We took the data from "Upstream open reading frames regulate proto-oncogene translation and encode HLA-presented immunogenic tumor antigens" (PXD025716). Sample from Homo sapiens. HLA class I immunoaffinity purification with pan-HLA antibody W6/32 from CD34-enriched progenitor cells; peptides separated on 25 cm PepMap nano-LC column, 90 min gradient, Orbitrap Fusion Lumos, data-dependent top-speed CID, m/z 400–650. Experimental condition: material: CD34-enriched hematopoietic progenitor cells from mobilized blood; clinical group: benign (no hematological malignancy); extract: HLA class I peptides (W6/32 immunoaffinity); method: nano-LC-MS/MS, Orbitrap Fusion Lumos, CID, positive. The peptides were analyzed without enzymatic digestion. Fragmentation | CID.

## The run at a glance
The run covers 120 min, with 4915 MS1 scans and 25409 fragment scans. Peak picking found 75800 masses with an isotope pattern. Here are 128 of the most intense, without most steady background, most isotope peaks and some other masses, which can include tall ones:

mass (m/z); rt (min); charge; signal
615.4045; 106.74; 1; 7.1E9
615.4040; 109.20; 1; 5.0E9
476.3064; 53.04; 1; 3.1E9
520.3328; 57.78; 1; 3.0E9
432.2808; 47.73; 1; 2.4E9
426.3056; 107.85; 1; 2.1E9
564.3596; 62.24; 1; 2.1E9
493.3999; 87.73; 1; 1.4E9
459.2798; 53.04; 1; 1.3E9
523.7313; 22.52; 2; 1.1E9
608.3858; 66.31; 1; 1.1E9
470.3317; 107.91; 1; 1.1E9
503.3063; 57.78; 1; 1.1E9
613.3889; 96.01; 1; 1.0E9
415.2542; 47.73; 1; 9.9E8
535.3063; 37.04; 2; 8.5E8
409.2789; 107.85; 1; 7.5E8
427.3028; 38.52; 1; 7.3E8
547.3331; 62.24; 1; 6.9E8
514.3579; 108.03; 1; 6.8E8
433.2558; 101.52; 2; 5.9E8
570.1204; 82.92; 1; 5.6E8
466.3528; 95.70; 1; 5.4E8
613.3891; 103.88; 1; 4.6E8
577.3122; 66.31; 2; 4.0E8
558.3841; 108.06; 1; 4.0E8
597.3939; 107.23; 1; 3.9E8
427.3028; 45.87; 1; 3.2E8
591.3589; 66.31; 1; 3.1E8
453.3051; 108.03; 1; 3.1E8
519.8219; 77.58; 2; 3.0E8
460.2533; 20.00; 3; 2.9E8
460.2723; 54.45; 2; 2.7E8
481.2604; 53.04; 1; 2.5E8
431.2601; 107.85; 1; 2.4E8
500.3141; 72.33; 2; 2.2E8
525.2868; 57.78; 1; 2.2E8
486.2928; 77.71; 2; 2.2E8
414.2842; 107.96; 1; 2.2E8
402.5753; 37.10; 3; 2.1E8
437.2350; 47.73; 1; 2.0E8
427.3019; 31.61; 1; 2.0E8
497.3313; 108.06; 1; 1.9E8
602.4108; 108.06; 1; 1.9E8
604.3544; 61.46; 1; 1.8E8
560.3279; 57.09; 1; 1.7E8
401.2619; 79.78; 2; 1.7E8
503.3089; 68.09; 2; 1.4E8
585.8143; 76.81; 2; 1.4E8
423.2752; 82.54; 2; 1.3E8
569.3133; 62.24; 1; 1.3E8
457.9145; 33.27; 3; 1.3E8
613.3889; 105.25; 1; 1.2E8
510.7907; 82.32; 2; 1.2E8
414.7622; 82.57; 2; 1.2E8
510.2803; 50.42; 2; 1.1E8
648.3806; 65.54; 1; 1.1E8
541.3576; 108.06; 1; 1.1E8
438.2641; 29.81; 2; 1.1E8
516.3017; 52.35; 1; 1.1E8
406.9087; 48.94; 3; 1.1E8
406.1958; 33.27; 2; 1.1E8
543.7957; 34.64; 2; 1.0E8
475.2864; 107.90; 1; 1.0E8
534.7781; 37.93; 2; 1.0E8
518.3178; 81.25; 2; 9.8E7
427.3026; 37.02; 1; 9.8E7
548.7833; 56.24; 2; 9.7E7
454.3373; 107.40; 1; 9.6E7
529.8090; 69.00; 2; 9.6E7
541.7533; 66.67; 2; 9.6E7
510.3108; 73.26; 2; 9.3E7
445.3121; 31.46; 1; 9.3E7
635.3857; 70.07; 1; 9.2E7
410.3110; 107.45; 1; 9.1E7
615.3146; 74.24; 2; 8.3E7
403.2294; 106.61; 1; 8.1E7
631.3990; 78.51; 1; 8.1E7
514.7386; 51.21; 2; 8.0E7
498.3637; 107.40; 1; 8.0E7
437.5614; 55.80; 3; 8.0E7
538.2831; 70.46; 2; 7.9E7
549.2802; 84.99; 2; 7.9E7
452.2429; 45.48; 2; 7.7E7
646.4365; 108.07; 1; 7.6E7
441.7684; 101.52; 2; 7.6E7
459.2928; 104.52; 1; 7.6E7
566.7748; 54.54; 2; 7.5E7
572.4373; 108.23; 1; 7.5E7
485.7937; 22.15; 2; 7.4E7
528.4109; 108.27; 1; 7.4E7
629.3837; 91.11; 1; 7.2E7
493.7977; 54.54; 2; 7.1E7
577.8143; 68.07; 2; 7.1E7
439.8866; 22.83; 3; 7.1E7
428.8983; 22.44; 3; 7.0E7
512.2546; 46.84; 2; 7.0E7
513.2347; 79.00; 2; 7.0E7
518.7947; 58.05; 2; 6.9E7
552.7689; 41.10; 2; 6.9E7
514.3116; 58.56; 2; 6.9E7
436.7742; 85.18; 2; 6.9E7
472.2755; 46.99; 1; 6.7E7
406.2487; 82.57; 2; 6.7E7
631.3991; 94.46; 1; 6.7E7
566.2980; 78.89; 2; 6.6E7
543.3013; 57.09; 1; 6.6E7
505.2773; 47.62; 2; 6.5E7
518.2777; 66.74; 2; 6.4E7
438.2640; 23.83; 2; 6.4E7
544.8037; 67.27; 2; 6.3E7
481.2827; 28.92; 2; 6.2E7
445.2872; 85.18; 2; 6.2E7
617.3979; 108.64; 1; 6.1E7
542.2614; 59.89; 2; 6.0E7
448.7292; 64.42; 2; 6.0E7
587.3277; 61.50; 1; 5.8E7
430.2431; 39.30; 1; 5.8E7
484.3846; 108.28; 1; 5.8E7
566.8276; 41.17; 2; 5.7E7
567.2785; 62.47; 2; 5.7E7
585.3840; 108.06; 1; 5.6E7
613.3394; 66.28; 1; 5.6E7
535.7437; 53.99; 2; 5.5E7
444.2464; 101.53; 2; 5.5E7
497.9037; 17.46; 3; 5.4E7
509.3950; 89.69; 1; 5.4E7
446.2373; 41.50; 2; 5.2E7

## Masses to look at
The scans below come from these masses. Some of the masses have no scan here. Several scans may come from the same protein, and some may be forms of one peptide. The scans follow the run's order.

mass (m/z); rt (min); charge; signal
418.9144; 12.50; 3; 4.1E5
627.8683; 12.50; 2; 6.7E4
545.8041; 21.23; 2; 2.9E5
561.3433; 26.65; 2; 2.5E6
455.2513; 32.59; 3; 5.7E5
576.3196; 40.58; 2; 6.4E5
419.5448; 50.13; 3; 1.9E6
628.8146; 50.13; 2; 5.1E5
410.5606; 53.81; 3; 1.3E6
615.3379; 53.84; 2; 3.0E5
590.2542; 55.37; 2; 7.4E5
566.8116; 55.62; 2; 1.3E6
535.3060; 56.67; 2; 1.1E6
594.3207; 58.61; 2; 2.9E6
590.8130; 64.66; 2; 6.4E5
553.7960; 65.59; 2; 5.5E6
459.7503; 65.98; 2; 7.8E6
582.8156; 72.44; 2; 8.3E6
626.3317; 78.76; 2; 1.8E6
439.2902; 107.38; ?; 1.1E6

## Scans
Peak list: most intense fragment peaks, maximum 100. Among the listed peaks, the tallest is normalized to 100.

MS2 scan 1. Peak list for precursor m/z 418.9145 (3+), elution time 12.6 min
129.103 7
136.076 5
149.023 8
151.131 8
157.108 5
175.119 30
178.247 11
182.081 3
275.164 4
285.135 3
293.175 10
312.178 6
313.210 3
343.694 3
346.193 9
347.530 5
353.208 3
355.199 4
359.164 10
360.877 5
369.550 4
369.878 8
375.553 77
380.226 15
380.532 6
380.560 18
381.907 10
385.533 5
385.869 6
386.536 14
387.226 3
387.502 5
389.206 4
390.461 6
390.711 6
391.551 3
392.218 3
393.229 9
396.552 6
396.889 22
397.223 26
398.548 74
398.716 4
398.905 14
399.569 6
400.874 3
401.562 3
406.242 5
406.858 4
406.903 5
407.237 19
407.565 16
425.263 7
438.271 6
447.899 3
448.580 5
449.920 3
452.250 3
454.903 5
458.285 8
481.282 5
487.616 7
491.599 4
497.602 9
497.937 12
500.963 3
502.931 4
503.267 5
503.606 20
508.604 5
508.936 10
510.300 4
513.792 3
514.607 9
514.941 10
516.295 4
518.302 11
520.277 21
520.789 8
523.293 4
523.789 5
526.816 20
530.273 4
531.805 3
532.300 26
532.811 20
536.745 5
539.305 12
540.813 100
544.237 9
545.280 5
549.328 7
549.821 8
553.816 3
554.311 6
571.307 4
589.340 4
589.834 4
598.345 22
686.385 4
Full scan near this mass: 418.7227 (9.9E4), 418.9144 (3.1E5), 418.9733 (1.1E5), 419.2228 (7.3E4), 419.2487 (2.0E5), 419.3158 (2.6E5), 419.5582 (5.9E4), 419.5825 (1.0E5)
Explained peaks: y1 175.119 | y2 312.178 | y3 425.263 | y4 539.305 | y8²⁺ 549.821 | b2 313.210 | b2²⁺ 157.108 | b8²⁺ 540.813 | b4-NH3 571.307 | b8-H2O²⁺ 531.805 | b8-NH3²⁺ 532.300
Candidate peptides:
  RRFQKNIHR 99%
Source protein: Sp110 nuclear body protein (SP110, Q9HB58)

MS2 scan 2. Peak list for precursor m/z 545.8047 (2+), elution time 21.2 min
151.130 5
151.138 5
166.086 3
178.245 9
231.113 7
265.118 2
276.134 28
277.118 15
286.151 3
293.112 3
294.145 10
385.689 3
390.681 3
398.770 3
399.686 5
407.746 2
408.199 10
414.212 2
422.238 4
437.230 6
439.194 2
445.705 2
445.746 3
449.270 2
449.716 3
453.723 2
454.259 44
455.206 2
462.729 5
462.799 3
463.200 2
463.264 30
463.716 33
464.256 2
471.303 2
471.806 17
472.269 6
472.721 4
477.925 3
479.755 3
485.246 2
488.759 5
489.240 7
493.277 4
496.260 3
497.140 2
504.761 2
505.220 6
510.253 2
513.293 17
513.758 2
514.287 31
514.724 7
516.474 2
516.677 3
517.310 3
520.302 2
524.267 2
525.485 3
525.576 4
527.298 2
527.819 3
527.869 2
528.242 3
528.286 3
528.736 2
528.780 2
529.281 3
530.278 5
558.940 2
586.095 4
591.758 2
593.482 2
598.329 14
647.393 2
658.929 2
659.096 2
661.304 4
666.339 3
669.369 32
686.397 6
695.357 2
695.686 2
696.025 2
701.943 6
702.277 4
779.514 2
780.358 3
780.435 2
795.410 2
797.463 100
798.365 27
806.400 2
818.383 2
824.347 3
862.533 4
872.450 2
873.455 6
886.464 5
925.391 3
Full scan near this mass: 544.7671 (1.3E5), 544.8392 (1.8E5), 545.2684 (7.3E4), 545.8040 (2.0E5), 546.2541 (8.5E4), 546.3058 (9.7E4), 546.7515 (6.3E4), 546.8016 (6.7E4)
Explained peaks: y1 166.086 | y2 294.145 | y3 422.238 | y4 493.277 | b2 286.151 | b3 414.212 | b4 485.246 | b5 598.329 | b6 669.369 | b7 797.463 | b8²⁺ 463.264 | y2-H2O 276.134 | y2-NH3 277.118 | b7-NH3 780.435 | b8-H2O²⁺ 454.259
Candidate peptides:
  REQALAKQF 99%
Source protein: CYFIP-related Rac1 interactor B (CYRIB, Q9NUQ9)

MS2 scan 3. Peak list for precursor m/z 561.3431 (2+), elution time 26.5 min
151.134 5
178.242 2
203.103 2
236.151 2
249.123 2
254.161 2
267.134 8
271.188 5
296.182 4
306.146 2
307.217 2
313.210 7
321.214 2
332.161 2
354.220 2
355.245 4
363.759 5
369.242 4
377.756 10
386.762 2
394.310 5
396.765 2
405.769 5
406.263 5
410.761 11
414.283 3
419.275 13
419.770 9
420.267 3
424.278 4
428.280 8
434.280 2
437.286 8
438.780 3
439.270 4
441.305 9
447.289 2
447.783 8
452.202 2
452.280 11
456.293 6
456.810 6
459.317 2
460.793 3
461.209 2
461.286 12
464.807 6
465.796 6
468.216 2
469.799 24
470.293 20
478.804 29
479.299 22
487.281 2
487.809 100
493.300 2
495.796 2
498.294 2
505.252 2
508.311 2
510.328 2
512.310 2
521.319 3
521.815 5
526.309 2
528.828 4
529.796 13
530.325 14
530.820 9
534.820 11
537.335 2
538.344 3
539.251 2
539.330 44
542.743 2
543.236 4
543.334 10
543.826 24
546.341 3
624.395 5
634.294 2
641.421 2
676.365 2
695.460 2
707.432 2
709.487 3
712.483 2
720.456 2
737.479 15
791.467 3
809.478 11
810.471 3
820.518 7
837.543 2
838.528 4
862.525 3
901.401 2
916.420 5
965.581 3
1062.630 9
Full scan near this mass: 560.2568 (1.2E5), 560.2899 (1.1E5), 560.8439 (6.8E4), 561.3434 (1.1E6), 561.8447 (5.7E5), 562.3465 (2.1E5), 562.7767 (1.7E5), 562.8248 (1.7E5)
Explained peaks: y2 267.134 | y7 809.478 | y8 965.581 | b2 313.210 | b3 441.305 | b5 641.421 | b5²⁺ 321.214 | b6²⁺ 377.756 | b7²⁺ 428.280 | b8²⁺ 478.804 | y2-H2O 249.123 | y7-H2O 791.467 | b2-NH3 296.182 | b3-NH3 424.278 | b4-H2O 510.328 | b5-NH3 624.395 | b6-NH3 737.479 | b6-NH3²⁺ 369.242 | b7-H2O 837.543 | b7-NH3 838.528 | b7-H2O²⁺ 419.275 | b7-NH3²⁺ 419.770 | b8-H2O²⁺ 469.799 | b8-NH3²⁺ 470.293
Candidate peptides:
  RRKSLLTTF 99%
Source protein: Terminal uridylyltransferase 7 (TUT7, Q5VYS8)

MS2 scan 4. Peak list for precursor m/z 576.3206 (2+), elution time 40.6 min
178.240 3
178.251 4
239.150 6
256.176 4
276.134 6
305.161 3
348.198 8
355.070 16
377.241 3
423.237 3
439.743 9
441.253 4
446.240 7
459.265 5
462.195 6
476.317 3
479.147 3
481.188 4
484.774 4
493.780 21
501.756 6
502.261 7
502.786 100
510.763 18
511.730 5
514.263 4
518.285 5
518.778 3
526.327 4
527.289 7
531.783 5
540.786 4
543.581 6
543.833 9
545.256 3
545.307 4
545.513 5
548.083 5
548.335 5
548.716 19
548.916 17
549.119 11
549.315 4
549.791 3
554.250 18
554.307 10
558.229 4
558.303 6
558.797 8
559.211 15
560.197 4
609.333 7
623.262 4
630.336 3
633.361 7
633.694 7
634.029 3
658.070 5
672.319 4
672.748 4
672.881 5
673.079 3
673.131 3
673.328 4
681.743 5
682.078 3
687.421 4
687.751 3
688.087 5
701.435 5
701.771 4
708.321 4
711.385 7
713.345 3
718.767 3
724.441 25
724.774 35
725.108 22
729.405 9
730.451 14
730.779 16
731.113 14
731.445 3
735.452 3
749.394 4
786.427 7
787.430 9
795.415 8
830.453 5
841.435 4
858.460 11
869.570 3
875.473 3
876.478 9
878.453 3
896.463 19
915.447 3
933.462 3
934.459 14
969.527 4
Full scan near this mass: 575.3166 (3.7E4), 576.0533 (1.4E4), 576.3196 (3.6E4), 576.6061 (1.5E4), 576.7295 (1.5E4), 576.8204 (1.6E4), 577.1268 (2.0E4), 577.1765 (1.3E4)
Explained peaks: y3 423.237 | y5 609.333 | y6 795.415 | y7 896.463 | b2 256.176 | b5 630.336 | b6 729.405 | b7 830.453 | b8²⁺ 493.780 | y2-NH3 305.161 | y7-H2O 878.453 | b2-NH3 239.150 | b8-NH3 969.527 | b8-H2O²⁺ 484.774
Candidate peptides:
  VRTWSVTRF 90%
Source protein: SH3KBP1-binding protein 1 (SHKBP1, Q8TBC3)

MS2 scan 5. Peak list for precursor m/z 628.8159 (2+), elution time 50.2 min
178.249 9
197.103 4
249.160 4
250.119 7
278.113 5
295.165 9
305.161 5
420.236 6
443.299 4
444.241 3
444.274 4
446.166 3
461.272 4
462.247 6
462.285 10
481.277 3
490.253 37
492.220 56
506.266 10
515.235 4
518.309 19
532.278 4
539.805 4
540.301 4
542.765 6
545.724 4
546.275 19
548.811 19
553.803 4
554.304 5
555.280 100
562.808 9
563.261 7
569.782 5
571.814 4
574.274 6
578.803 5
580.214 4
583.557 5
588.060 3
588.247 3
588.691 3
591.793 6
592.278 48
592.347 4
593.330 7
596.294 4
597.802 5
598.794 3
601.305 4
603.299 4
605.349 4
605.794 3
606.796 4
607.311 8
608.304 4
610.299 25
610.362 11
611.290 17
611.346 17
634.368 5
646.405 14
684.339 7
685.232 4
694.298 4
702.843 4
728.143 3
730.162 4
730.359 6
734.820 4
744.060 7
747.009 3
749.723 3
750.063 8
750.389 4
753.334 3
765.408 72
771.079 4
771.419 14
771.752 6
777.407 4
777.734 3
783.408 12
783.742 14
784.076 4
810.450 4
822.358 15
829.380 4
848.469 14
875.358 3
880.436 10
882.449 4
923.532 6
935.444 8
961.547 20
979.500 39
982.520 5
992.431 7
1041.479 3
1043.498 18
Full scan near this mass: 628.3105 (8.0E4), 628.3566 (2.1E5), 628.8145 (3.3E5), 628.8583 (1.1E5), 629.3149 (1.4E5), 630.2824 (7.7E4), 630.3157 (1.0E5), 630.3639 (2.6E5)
Explained peaks: y5 634.368 | y6 765.408 | y7 880.436 | y8 1043.498 | b4 492.220 | b6 694.298 | b7 822.358 | b8 935.444 | b9²⁺ 546.275 | y2-NH3 305.161 | y9-NH3²⁺ 591.793 | b2-NH3 197.103
Candidate peptides:
  GRYDMAQLRF 99%
Source protein: tRNA N(3)-cytidine methyltransferase METTL2A (METTL2A, Q96IZ6) (or a close relative)

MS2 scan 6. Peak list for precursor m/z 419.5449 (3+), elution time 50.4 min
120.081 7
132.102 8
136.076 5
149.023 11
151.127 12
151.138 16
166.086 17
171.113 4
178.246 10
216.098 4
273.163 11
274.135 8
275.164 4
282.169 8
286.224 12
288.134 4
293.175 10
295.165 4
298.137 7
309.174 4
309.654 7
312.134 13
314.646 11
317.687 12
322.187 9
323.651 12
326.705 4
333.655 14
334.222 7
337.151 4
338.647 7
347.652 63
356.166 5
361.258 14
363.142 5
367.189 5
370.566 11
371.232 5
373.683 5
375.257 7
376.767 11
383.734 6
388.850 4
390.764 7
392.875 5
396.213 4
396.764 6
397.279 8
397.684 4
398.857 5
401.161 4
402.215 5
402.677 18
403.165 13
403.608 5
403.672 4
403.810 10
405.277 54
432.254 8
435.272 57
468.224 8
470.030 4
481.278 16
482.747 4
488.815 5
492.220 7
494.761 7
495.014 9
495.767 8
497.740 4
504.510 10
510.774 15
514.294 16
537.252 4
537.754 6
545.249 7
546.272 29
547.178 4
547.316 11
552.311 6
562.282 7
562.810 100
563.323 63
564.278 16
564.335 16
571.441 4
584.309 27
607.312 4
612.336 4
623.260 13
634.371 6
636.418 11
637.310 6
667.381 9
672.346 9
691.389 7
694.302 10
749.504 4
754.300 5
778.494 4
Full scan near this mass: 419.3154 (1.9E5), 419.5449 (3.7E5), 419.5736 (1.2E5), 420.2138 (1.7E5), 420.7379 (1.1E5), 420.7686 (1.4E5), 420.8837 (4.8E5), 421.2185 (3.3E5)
Same neutral mass as scan 5, at another charge and at about the same time. Shared peaks include scan 5's b4, b6, b9²⁺ and y5.
Explained peaks: y1 166.086 | y2 322.187 | y3 435.272 | y4²⁺ 282.169 | y5 634.371 | y5²⁺ 317.687 | b4 492.220 | b5 623.260 | b5²⁺ 312.134 | b6 694.302 | b6²⁺ 347.652 | b8²⁺ 468.224 | b9²⁺ 546.272 | y5-NH3²⁺ 309.174 | b6-H2O²⁺ 338.647 | b7-H2O²⁺ 402.677 | b7-NH3²⁺ 403.165 | F immonium 120.081 | Y immonium 136.076
Candidate peptides:
  GRYDMAQLRF 99%
Source protein: tRNA N(3)-cytidine methyltransferase METTL2A (METTL2A, Q96IZ6) (or a close relative)

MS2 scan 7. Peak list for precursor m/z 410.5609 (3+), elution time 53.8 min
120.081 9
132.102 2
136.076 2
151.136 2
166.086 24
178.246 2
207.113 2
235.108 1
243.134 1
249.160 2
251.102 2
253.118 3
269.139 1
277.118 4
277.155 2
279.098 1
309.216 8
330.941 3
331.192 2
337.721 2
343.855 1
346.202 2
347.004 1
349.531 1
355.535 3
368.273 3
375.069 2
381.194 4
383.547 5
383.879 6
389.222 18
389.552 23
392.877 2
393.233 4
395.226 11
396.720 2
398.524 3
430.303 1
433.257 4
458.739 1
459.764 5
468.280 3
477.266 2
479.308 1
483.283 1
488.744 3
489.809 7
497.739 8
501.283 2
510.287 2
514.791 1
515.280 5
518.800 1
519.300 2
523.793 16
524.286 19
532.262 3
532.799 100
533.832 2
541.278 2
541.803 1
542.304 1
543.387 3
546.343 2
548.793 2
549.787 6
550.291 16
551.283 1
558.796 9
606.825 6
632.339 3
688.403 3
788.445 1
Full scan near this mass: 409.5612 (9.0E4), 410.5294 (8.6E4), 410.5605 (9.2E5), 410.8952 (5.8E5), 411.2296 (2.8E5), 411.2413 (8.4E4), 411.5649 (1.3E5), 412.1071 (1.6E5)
Explained peaks: y1 166.086 | y7²⁺ 477.266 | y8²⁺ 558.796 | b2 277.155 | b3 433.257 | b4 546.343 | b5²⁺ 337.721 | b7²⁺ 468.280 | b8²⁺ 532.799 | y2-H2O 277.118 | y8-H2O²⁺ 549.787 | b7-NH3²⁺ 459.764 | b8-H2O²⁺ 523.793 | b8-NH3²⁺ 524.286 | a2 249.160 | F immonium 120.081 | Y immonium 136.076
Candidate peptides:
  LYRLKFNEF 99%
Source protein: ADP-ribosylation factor-like protein 4C (ARL4C, P56559)

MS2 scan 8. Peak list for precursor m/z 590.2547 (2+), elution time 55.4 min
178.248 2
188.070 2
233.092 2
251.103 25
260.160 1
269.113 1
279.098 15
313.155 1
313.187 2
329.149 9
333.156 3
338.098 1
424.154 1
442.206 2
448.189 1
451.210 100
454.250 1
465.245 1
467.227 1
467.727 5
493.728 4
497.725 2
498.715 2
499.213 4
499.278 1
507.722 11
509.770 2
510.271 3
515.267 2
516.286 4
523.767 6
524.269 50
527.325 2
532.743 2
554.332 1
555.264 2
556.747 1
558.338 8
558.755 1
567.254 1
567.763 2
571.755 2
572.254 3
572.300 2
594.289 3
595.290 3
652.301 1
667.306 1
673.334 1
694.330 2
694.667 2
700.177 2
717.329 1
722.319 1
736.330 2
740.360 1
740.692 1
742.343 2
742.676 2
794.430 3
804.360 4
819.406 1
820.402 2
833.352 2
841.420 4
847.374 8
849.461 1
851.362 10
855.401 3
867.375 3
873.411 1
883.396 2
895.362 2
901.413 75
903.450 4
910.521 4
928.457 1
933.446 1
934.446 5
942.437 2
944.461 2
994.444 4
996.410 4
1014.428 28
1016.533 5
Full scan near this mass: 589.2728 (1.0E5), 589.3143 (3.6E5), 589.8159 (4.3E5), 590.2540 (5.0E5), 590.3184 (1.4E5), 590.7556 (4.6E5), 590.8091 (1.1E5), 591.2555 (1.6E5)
Explained peaks: y2 329.149 | y5 717.329 | y6 804.360 | y7 901.413 | y7²⁺ 451.210 | y8²⁺ 532.743 | b2 279.098 | b6 722.319 | b7 851.362 | b8 1014.428 | y7-H2O 883.396 | y7-H2O²⁺ 442.206 | b7-H2O 833.352 | b8-H2O 996.410 | b8-H2O²⁺ 498.715 | a2 251.103 | int PSK 313.187 | int MEY 424.154 | int PSKMEY 736.330
Candidate peptides:
  DYPSKMEYF 99%
Source protein: Terminal uridylyltransferase 7 (TUT7, Q5VYS8)

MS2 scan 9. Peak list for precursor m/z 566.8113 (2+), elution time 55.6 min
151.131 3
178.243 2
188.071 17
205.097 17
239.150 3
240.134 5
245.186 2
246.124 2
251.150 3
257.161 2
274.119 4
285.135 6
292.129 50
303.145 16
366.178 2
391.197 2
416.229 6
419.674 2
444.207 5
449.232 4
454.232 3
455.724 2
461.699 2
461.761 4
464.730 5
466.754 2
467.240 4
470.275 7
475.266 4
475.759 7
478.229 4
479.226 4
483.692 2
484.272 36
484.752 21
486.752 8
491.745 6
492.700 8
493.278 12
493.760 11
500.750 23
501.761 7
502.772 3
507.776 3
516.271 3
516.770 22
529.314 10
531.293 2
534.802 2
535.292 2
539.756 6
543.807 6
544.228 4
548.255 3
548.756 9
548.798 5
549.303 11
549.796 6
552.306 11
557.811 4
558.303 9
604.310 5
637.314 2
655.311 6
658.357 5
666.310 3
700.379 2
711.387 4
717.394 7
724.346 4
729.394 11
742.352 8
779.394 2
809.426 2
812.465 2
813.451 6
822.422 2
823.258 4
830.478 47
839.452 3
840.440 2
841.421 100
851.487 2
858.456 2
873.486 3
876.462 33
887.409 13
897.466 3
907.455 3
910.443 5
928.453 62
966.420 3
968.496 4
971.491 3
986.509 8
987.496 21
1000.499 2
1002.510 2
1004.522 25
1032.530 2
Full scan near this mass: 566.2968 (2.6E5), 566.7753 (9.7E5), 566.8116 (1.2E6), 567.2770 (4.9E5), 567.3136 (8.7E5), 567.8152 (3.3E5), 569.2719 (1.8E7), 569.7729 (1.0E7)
Explained peaks: y2 303.145 | y3 416.229 | y4 529.314 | y5 658.357 | y6 729.394 | y7 876.462 | y8 1004.522 | b2 257.161 | b4 475.266 | b5 604.310 | b6 717.394 | b7 830.478 | b8²⁺ 484.272 | y2-H2O 285.135 | y6-H2O 711.387 | y7-H2O 858.456 | y8-H2O 986.509 | y8-NH3 987.496 | y8-H2O²⁺ 493.760 | b2-H2O 239.150 | b2-NH3 240.134 | b7-H2O 812.465 | b7-NH3 813.451 | b8-NH3²⁺ 475.759 | parent-H2O²⁺ 557.811 | parent-NH3²⁺ 558.303 | int EILH 493.278
Candidate peptides:
  KQFAEILHF 99%
Source protein: CYFIP-related Rac1 interactor B (CYRIB, Q9NUQ9)

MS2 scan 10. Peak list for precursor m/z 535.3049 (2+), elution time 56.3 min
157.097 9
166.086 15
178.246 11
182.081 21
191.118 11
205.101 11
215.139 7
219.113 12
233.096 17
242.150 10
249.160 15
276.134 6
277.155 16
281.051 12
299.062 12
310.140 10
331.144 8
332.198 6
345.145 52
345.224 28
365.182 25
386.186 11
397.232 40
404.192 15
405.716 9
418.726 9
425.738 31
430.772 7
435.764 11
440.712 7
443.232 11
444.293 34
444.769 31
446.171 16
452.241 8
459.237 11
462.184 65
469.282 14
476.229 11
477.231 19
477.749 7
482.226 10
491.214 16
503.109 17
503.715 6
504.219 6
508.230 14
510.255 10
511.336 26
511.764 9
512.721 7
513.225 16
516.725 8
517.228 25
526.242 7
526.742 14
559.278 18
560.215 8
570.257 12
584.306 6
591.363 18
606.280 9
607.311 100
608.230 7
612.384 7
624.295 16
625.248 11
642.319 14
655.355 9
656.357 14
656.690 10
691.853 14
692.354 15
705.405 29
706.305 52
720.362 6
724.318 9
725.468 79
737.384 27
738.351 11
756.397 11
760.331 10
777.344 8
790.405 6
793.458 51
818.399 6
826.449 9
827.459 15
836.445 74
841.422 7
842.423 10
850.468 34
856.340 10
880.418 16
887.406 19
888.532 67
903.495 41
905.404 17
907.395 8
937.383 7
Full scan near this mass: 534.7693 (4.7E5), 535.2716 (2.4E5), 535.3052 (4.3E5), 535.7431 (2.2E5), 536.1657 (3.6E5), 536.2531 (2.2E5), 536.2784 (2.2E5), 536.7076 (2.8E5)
Explained peaks: y1 182.081 | y2 345.145 | y4 559.278 | b5 511.336 | b6 612.384 | b7 725.468 | b8 888.532 | b8²⁺ 444.769 | b4-NH3²⁺ 191.118 | b8-H2O²⁺ 435.764
Candidate peptides:
  ARVAITIYY 90%
Source protein: E3 ubiquitin ligase RNF157 (RNF157, Q96PX1)
Further peaks fit a co-eluting peptide: TMMNFVRAV (2+), giving b2 233.096 | y3 345.224 | y4 444.293 | y5 591.363 | b5 625.248 | y6 705.405 | b6 724.318 | y7 836.445 | b7 880.418

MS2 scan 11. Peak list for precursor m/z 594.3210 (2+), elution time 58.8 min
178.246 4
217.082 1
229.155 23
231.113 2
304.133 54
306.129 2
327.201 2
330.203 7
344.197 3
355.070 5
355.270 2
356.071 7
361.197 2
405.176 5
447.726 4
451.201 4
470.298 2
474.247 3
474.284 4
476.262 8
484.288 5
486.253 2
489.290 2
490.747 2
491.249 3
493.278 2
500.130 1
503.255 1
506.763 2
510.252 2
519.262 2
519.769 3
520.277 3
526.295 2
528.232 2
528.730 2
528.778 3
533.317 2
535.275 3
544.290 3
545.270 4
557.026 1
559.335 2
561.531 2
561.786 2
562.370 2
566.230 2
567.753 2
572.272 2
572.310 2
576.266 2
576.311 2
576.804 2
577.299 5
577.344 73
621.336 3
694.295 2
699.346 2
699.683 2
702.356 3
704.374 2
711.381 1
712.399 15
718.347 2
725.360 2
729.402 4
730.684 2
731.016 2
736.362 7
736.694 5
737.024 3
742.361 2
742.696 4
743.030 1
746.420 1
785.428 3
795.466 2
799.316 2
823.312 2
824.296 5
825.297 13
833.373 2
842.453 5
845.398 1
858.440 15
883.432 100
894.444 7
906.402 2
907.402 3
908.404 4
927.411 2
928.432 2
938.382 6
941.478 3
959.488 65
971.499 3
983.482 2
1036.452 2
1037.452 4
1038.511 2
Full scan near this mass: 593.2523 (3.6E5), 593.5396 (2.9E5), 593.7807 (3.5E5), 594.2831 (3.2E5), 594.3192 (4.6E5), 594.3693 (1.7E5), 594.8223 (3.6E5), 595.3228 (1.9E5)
Explained peaks: y2 229.155 | y3 330.203 | y6 718.347 | y7 833.373 | b3 355.270 | b4 470.298 | b6 729.402 | b7 858.440 | b8 959.488 | b9²⁺ 528.778 | y5-H2O 572.272 | b6-H2O 711.381 | b8-H2O 941.478 | b9-H2O²⁺ 519.769
Candidate peptides:
  KLLDQMETPL 99%
Source protein: Cathepsin G (CTSG, P08311)

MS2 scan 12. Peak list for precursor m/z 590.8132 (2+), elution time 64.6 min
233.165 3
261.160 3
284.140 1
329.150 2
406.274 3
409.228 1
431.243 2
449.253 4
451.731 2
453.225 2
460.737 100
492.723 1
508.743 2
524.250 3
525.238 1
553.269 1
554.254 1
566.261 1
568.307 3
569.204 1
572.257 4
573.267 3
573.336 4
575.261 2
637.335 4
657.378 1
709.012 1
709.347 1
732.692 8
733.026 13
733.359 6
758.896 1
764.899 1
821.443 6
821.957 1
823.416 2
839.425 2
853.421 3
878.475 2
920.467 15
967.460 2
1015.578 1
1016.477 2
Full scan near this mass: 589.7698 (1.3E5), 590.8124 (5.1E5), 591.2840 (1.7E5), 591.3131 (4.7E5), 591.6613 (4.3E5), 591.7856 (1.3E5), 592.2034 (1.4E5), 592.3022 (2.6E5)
Explained peaks: y4 524.250 | y5 637.335 | y6 823.416 | y7 920.467 | y7²⁺ 460.737 | b2 261.160 | b5 657.378 | b8 1015.578 | y5-CH4SO 573.336 | y7-H2O²⁺ 451.731 | b7-NH3²⁺ 449.253 | a2 233.165 | int PW 284.140
Candidate peptides:
  FLPWIRTTM(+15.99) 99%
Source protein: Cathepsin G (CTSG, P08311)

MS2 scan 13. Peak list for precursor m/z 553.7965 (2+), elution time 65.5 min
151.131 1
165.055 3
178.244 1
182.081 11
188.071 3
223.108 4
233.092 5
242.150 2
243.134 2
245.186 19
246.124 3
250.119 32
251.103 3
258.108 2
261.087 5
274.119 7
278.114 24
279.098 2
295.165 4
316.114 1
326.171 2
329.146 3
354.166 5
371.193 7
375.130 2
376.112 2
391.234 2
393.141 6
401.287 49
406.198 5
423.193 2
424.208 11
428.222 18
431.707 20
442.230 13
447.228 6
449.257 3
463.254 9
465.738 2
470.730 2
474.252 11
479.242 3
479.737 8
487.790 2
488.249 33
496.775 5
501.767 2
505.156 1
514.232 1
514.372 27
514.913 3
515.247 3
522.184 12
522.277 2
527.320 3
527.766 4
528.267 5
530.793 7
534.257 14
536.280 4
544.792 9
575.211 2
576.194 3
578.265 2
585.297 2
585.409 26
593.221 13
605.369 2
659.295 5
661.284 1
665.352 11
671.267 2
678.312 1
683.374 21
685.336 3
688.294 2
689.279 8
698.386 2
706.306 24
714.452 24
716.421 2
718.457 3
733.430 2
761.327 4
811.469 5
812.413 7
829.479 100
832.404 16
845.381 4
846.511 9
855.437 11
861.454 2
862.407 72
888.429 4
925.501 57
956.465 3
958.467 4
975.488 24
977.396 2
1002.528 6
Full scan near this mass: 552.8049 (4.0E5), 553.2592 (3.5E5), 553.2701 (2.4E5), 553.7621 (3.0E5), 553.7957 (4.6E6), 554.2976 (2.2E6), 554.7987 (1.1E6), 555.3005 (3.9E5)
Explained peaks: y2 245.186 | y3 401.287 | y4 514.372 | y5 585.409 | y6 714.452 | y7 829.479 | y8²⁺ 496.775 | b2 278.114 | b3 393.141 | b4 522.184 | b5 593.221 | b6 706.306 | b7 862.407 | b7²⁺ 431.707 | b8 975.488 | b8²⁺ 488.249 | y7-H2O 811.469 | b2-NH3 261.087 | b3-H2O 375.130 | b3-NH3 376.112 | b4-NH3 505.156 | b5-H2O 575.211 | b5-NH3 576.194 | b6-H2O 688.294 | b6-NH3 689.279 | b7-NH3 845.381 | b7-NH3²⁺ 423.193 | b8-NH3 958.467 | b8-H2O²⁺ 479.242 | b8-NH3²⁺ 479.737 | a2 250.119 | a6 678.312 | parent-H2O²⁺ 544.792 | int YD-CO 251.103 | int YD 279.098 | int DEA 316.114
Candidate peptides:
  NYDEALRLL 99%
Source protein: Pre-mRNA-splicing factor SYF1 (XAB2, Q9HCS7)
Further peaks fit a co-eluting peptide: AEQIIQEIY (2+), giving y1 182.081 | y2 295.165 | b3 329.146 | y3 424.208 | b4 442.230 | y5 665.352 | b6 683.374 | b7 812.413 | b8 925.501

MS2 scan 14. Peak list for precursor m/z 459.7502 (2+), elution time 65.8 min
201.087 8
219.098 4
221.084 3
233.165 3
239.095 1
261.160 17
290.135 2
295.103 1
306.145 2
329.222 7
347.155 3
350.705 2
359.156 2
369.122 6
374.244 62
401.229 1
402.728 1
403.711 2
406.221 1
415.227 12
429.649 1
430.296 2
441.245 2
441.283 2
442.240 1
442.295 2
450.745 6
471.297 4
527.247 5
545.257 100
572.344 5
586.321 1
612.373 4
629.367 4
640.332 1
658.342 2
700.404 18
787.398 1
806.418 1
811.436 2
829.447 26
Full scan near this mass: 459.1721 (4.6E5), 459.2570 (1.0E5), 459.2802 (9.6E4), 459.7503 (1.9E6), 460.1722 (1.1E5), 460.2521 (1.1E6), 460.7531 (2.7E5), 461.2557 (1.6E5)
Explained peaks: y2 219.098 | y3 290.135 | y4 347.155 | y6 545.257 | y7 658.342 | b2 261.160 | b3 374.244 | b4 471.297 | b5 572.344 | b6 629.367 | b7 700.404 | b8 829.447 | y2-H2O 201.087 | y6-H2O 527.247 | y7-H2O 640.332 | b8-H2O 811.436 | a2 233.165 | parent-H2O²⁺ 450.745 | int TGAE 359.156
Candidate peptides:
  FLLPTGAEA 99%
Source protein: Cathepsin G (CTSG, P08311)

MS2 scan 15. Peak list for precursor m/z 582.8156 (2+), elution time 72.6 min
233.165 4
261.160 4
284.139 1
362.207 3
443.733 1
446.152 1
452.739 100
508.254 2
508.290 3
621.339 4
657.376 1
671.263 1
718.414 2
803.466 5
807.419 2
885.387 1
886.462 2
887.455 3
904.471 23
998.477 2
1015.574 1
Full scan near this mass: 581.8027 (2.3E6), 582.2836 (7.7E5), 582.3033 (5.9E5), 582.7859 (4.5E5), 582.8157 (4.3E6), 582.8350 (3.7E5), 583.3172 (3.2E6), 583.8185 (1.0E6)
Relative to scan 12, the neutral mass is about 16.00 Da lighter. Shared peaks include scan 12's b2, b5 and b8. Shifted by that mass, divided by the ion's charge: scan 12's y4 to 508.254, y5 to 621.339, y6 to 807.419, y7 to 904.471, y7²⁺ to 452.739.
Explained peaks: y4 508.254 | y5 621.339 | y6 807.419 | y7 904.471 | y7²⁺ 452.739 | b2 261.160 | b5 657.376 | b8 1015.574 | b8²⁺ 508.290 | y7-H2O 886.462 | y7-H2O²⁺ 443.733 | a2 233.165 | int PW 284.139
Candidate peptides:
  FLPWIRTTM 99%
Source protein: Cathepsin G (CTSG, P08311)
Further peaks fit a co-eluting peptide: SEDNPQTLLF (2+), giving b4 446.152 | b6 671.263 | y6 718.414 | b9 998.477

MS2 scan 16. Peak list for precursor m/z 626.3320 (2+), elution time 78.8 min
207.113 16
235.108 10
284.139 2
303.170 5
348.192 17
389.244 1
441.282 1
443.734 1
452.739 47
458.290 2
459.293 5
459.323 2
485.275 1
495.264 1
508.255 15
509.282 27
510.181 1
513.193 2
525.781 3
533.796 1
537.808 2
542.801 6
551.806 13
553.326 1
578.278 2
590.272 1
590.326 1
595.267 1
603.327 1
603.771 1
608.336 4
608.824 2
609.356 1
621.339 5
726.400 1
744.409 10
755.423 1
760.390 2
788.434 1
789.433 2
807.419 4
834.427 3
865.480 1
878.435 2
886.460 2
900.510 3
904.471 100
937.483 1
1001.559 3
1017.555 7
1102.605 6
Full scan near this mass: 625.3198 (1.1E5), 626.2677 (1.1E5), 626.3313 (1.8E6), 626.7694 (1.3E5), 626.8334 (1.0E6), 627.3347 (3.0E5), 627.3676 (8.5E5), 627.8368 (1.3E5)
Against scan 15, this peptide measures about 87.03 Da heavier. Recurring here: scan 15's y4, y5, y6, y7 and y7²⁺. Moved by the same mass, divided by the ion's charge: scan 15's b2 to 348.192 (b3 here), b5 to 744.409 (b6 here), b8 to 1102.605 (b9 here), b8²⁺ to 551.806 (b9²⁺ here).
Explained peaks: y4 508.255 | y5 621.339 | y6 807.419 | y7 904.471 | y7²⁺ 452.739 | y8 1017.555 | y8²⁺ 509.282 | b2 235.108 | b3 348.192 | b6 744.409 | b7 900.510 | b8 1001.559 | b9 1102.605 | b9²⁺ 551.806 | y5-H2O 603.327 | y7-H2O 886.460 | y7-H2O²⁺ 443.734 | b6-H2O 726.400 | b9-H2O²⁺ 542.801 | a2 207.113 | int PW 284.139 | int PWIR 553.326 | int PWIRTT 755.423
Candidate peptides:
  SFLPWIRTTM 99%
Source protein: Cathepsin G (CTSG, P08311)

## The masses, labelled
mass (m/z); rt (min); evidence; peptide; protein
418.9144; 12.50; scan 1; RRFQKNIHR; SP110
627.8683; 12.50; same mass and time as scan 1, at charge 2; RRFQKNIHR; SP110
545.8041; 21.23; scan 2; REQALAKQF; CYRIB
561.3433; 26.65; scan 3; RRKSLLTTF; TUT7
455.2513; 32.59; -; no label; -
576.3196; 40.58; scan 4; VRTWSVTRF; SHKBP1
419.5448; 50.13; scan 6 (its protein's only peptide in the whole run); GRYDMAQLRF; METTL2A (or a close relative) (rests on one peptide)
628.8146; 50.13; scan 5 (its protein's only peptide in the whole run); GRYDMAQLRF; METTL2A (or a close relative) (rests on one peptide)
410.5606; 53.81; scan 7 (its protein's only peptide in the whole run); LYRLKFNEF; ARL4C (rests on one peptide)
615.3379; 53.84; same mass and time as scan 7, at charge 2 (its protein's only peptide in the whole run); LYRLKFNEF; ARL4C (rests on one peptide)
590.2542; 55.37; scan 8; DYPSKMEYF; TUT7
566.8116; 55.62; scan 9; KQFAEILHF; CYRIB
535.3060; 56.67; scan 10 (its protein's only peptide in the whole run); ARVAITIYY; RNF157 (rests on one peptide)
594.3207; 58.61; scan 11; KLLDQMETPL; CTSG
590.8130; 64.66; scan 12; FLPWIRTTM(+15.99); CTSG
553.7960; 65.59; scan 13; NYDEALRLL; XAB2
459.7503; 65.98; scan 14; FLLPTGAEA; CTSG
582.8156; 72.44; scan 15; FLPWIRTTM; CTSG
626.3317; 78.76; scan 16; SFLPWIRTTM; CTSG
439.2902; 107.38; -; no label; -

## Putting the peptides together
- Scans 2 and 9: 2 peptides of CYFIP-related Rac1 interactor B (CYRIB, Q9NUQ9). These scans cover residues 124-138 of its 324 residues.
- Scans 3 and 8: 2 peptides of Terminal uridylyltransferase 7 (TUT7, Q5VYS8). These scans cover residues 1259-1267 and 1321-1329 of its 1495 residues.
- Scans 11, 12, 14, 15 and 16: 4 peptides of Cathepsin G (CTSG, P08311). These scans cover residues 10-18, 233-242 and 246-255 of its 255 residues.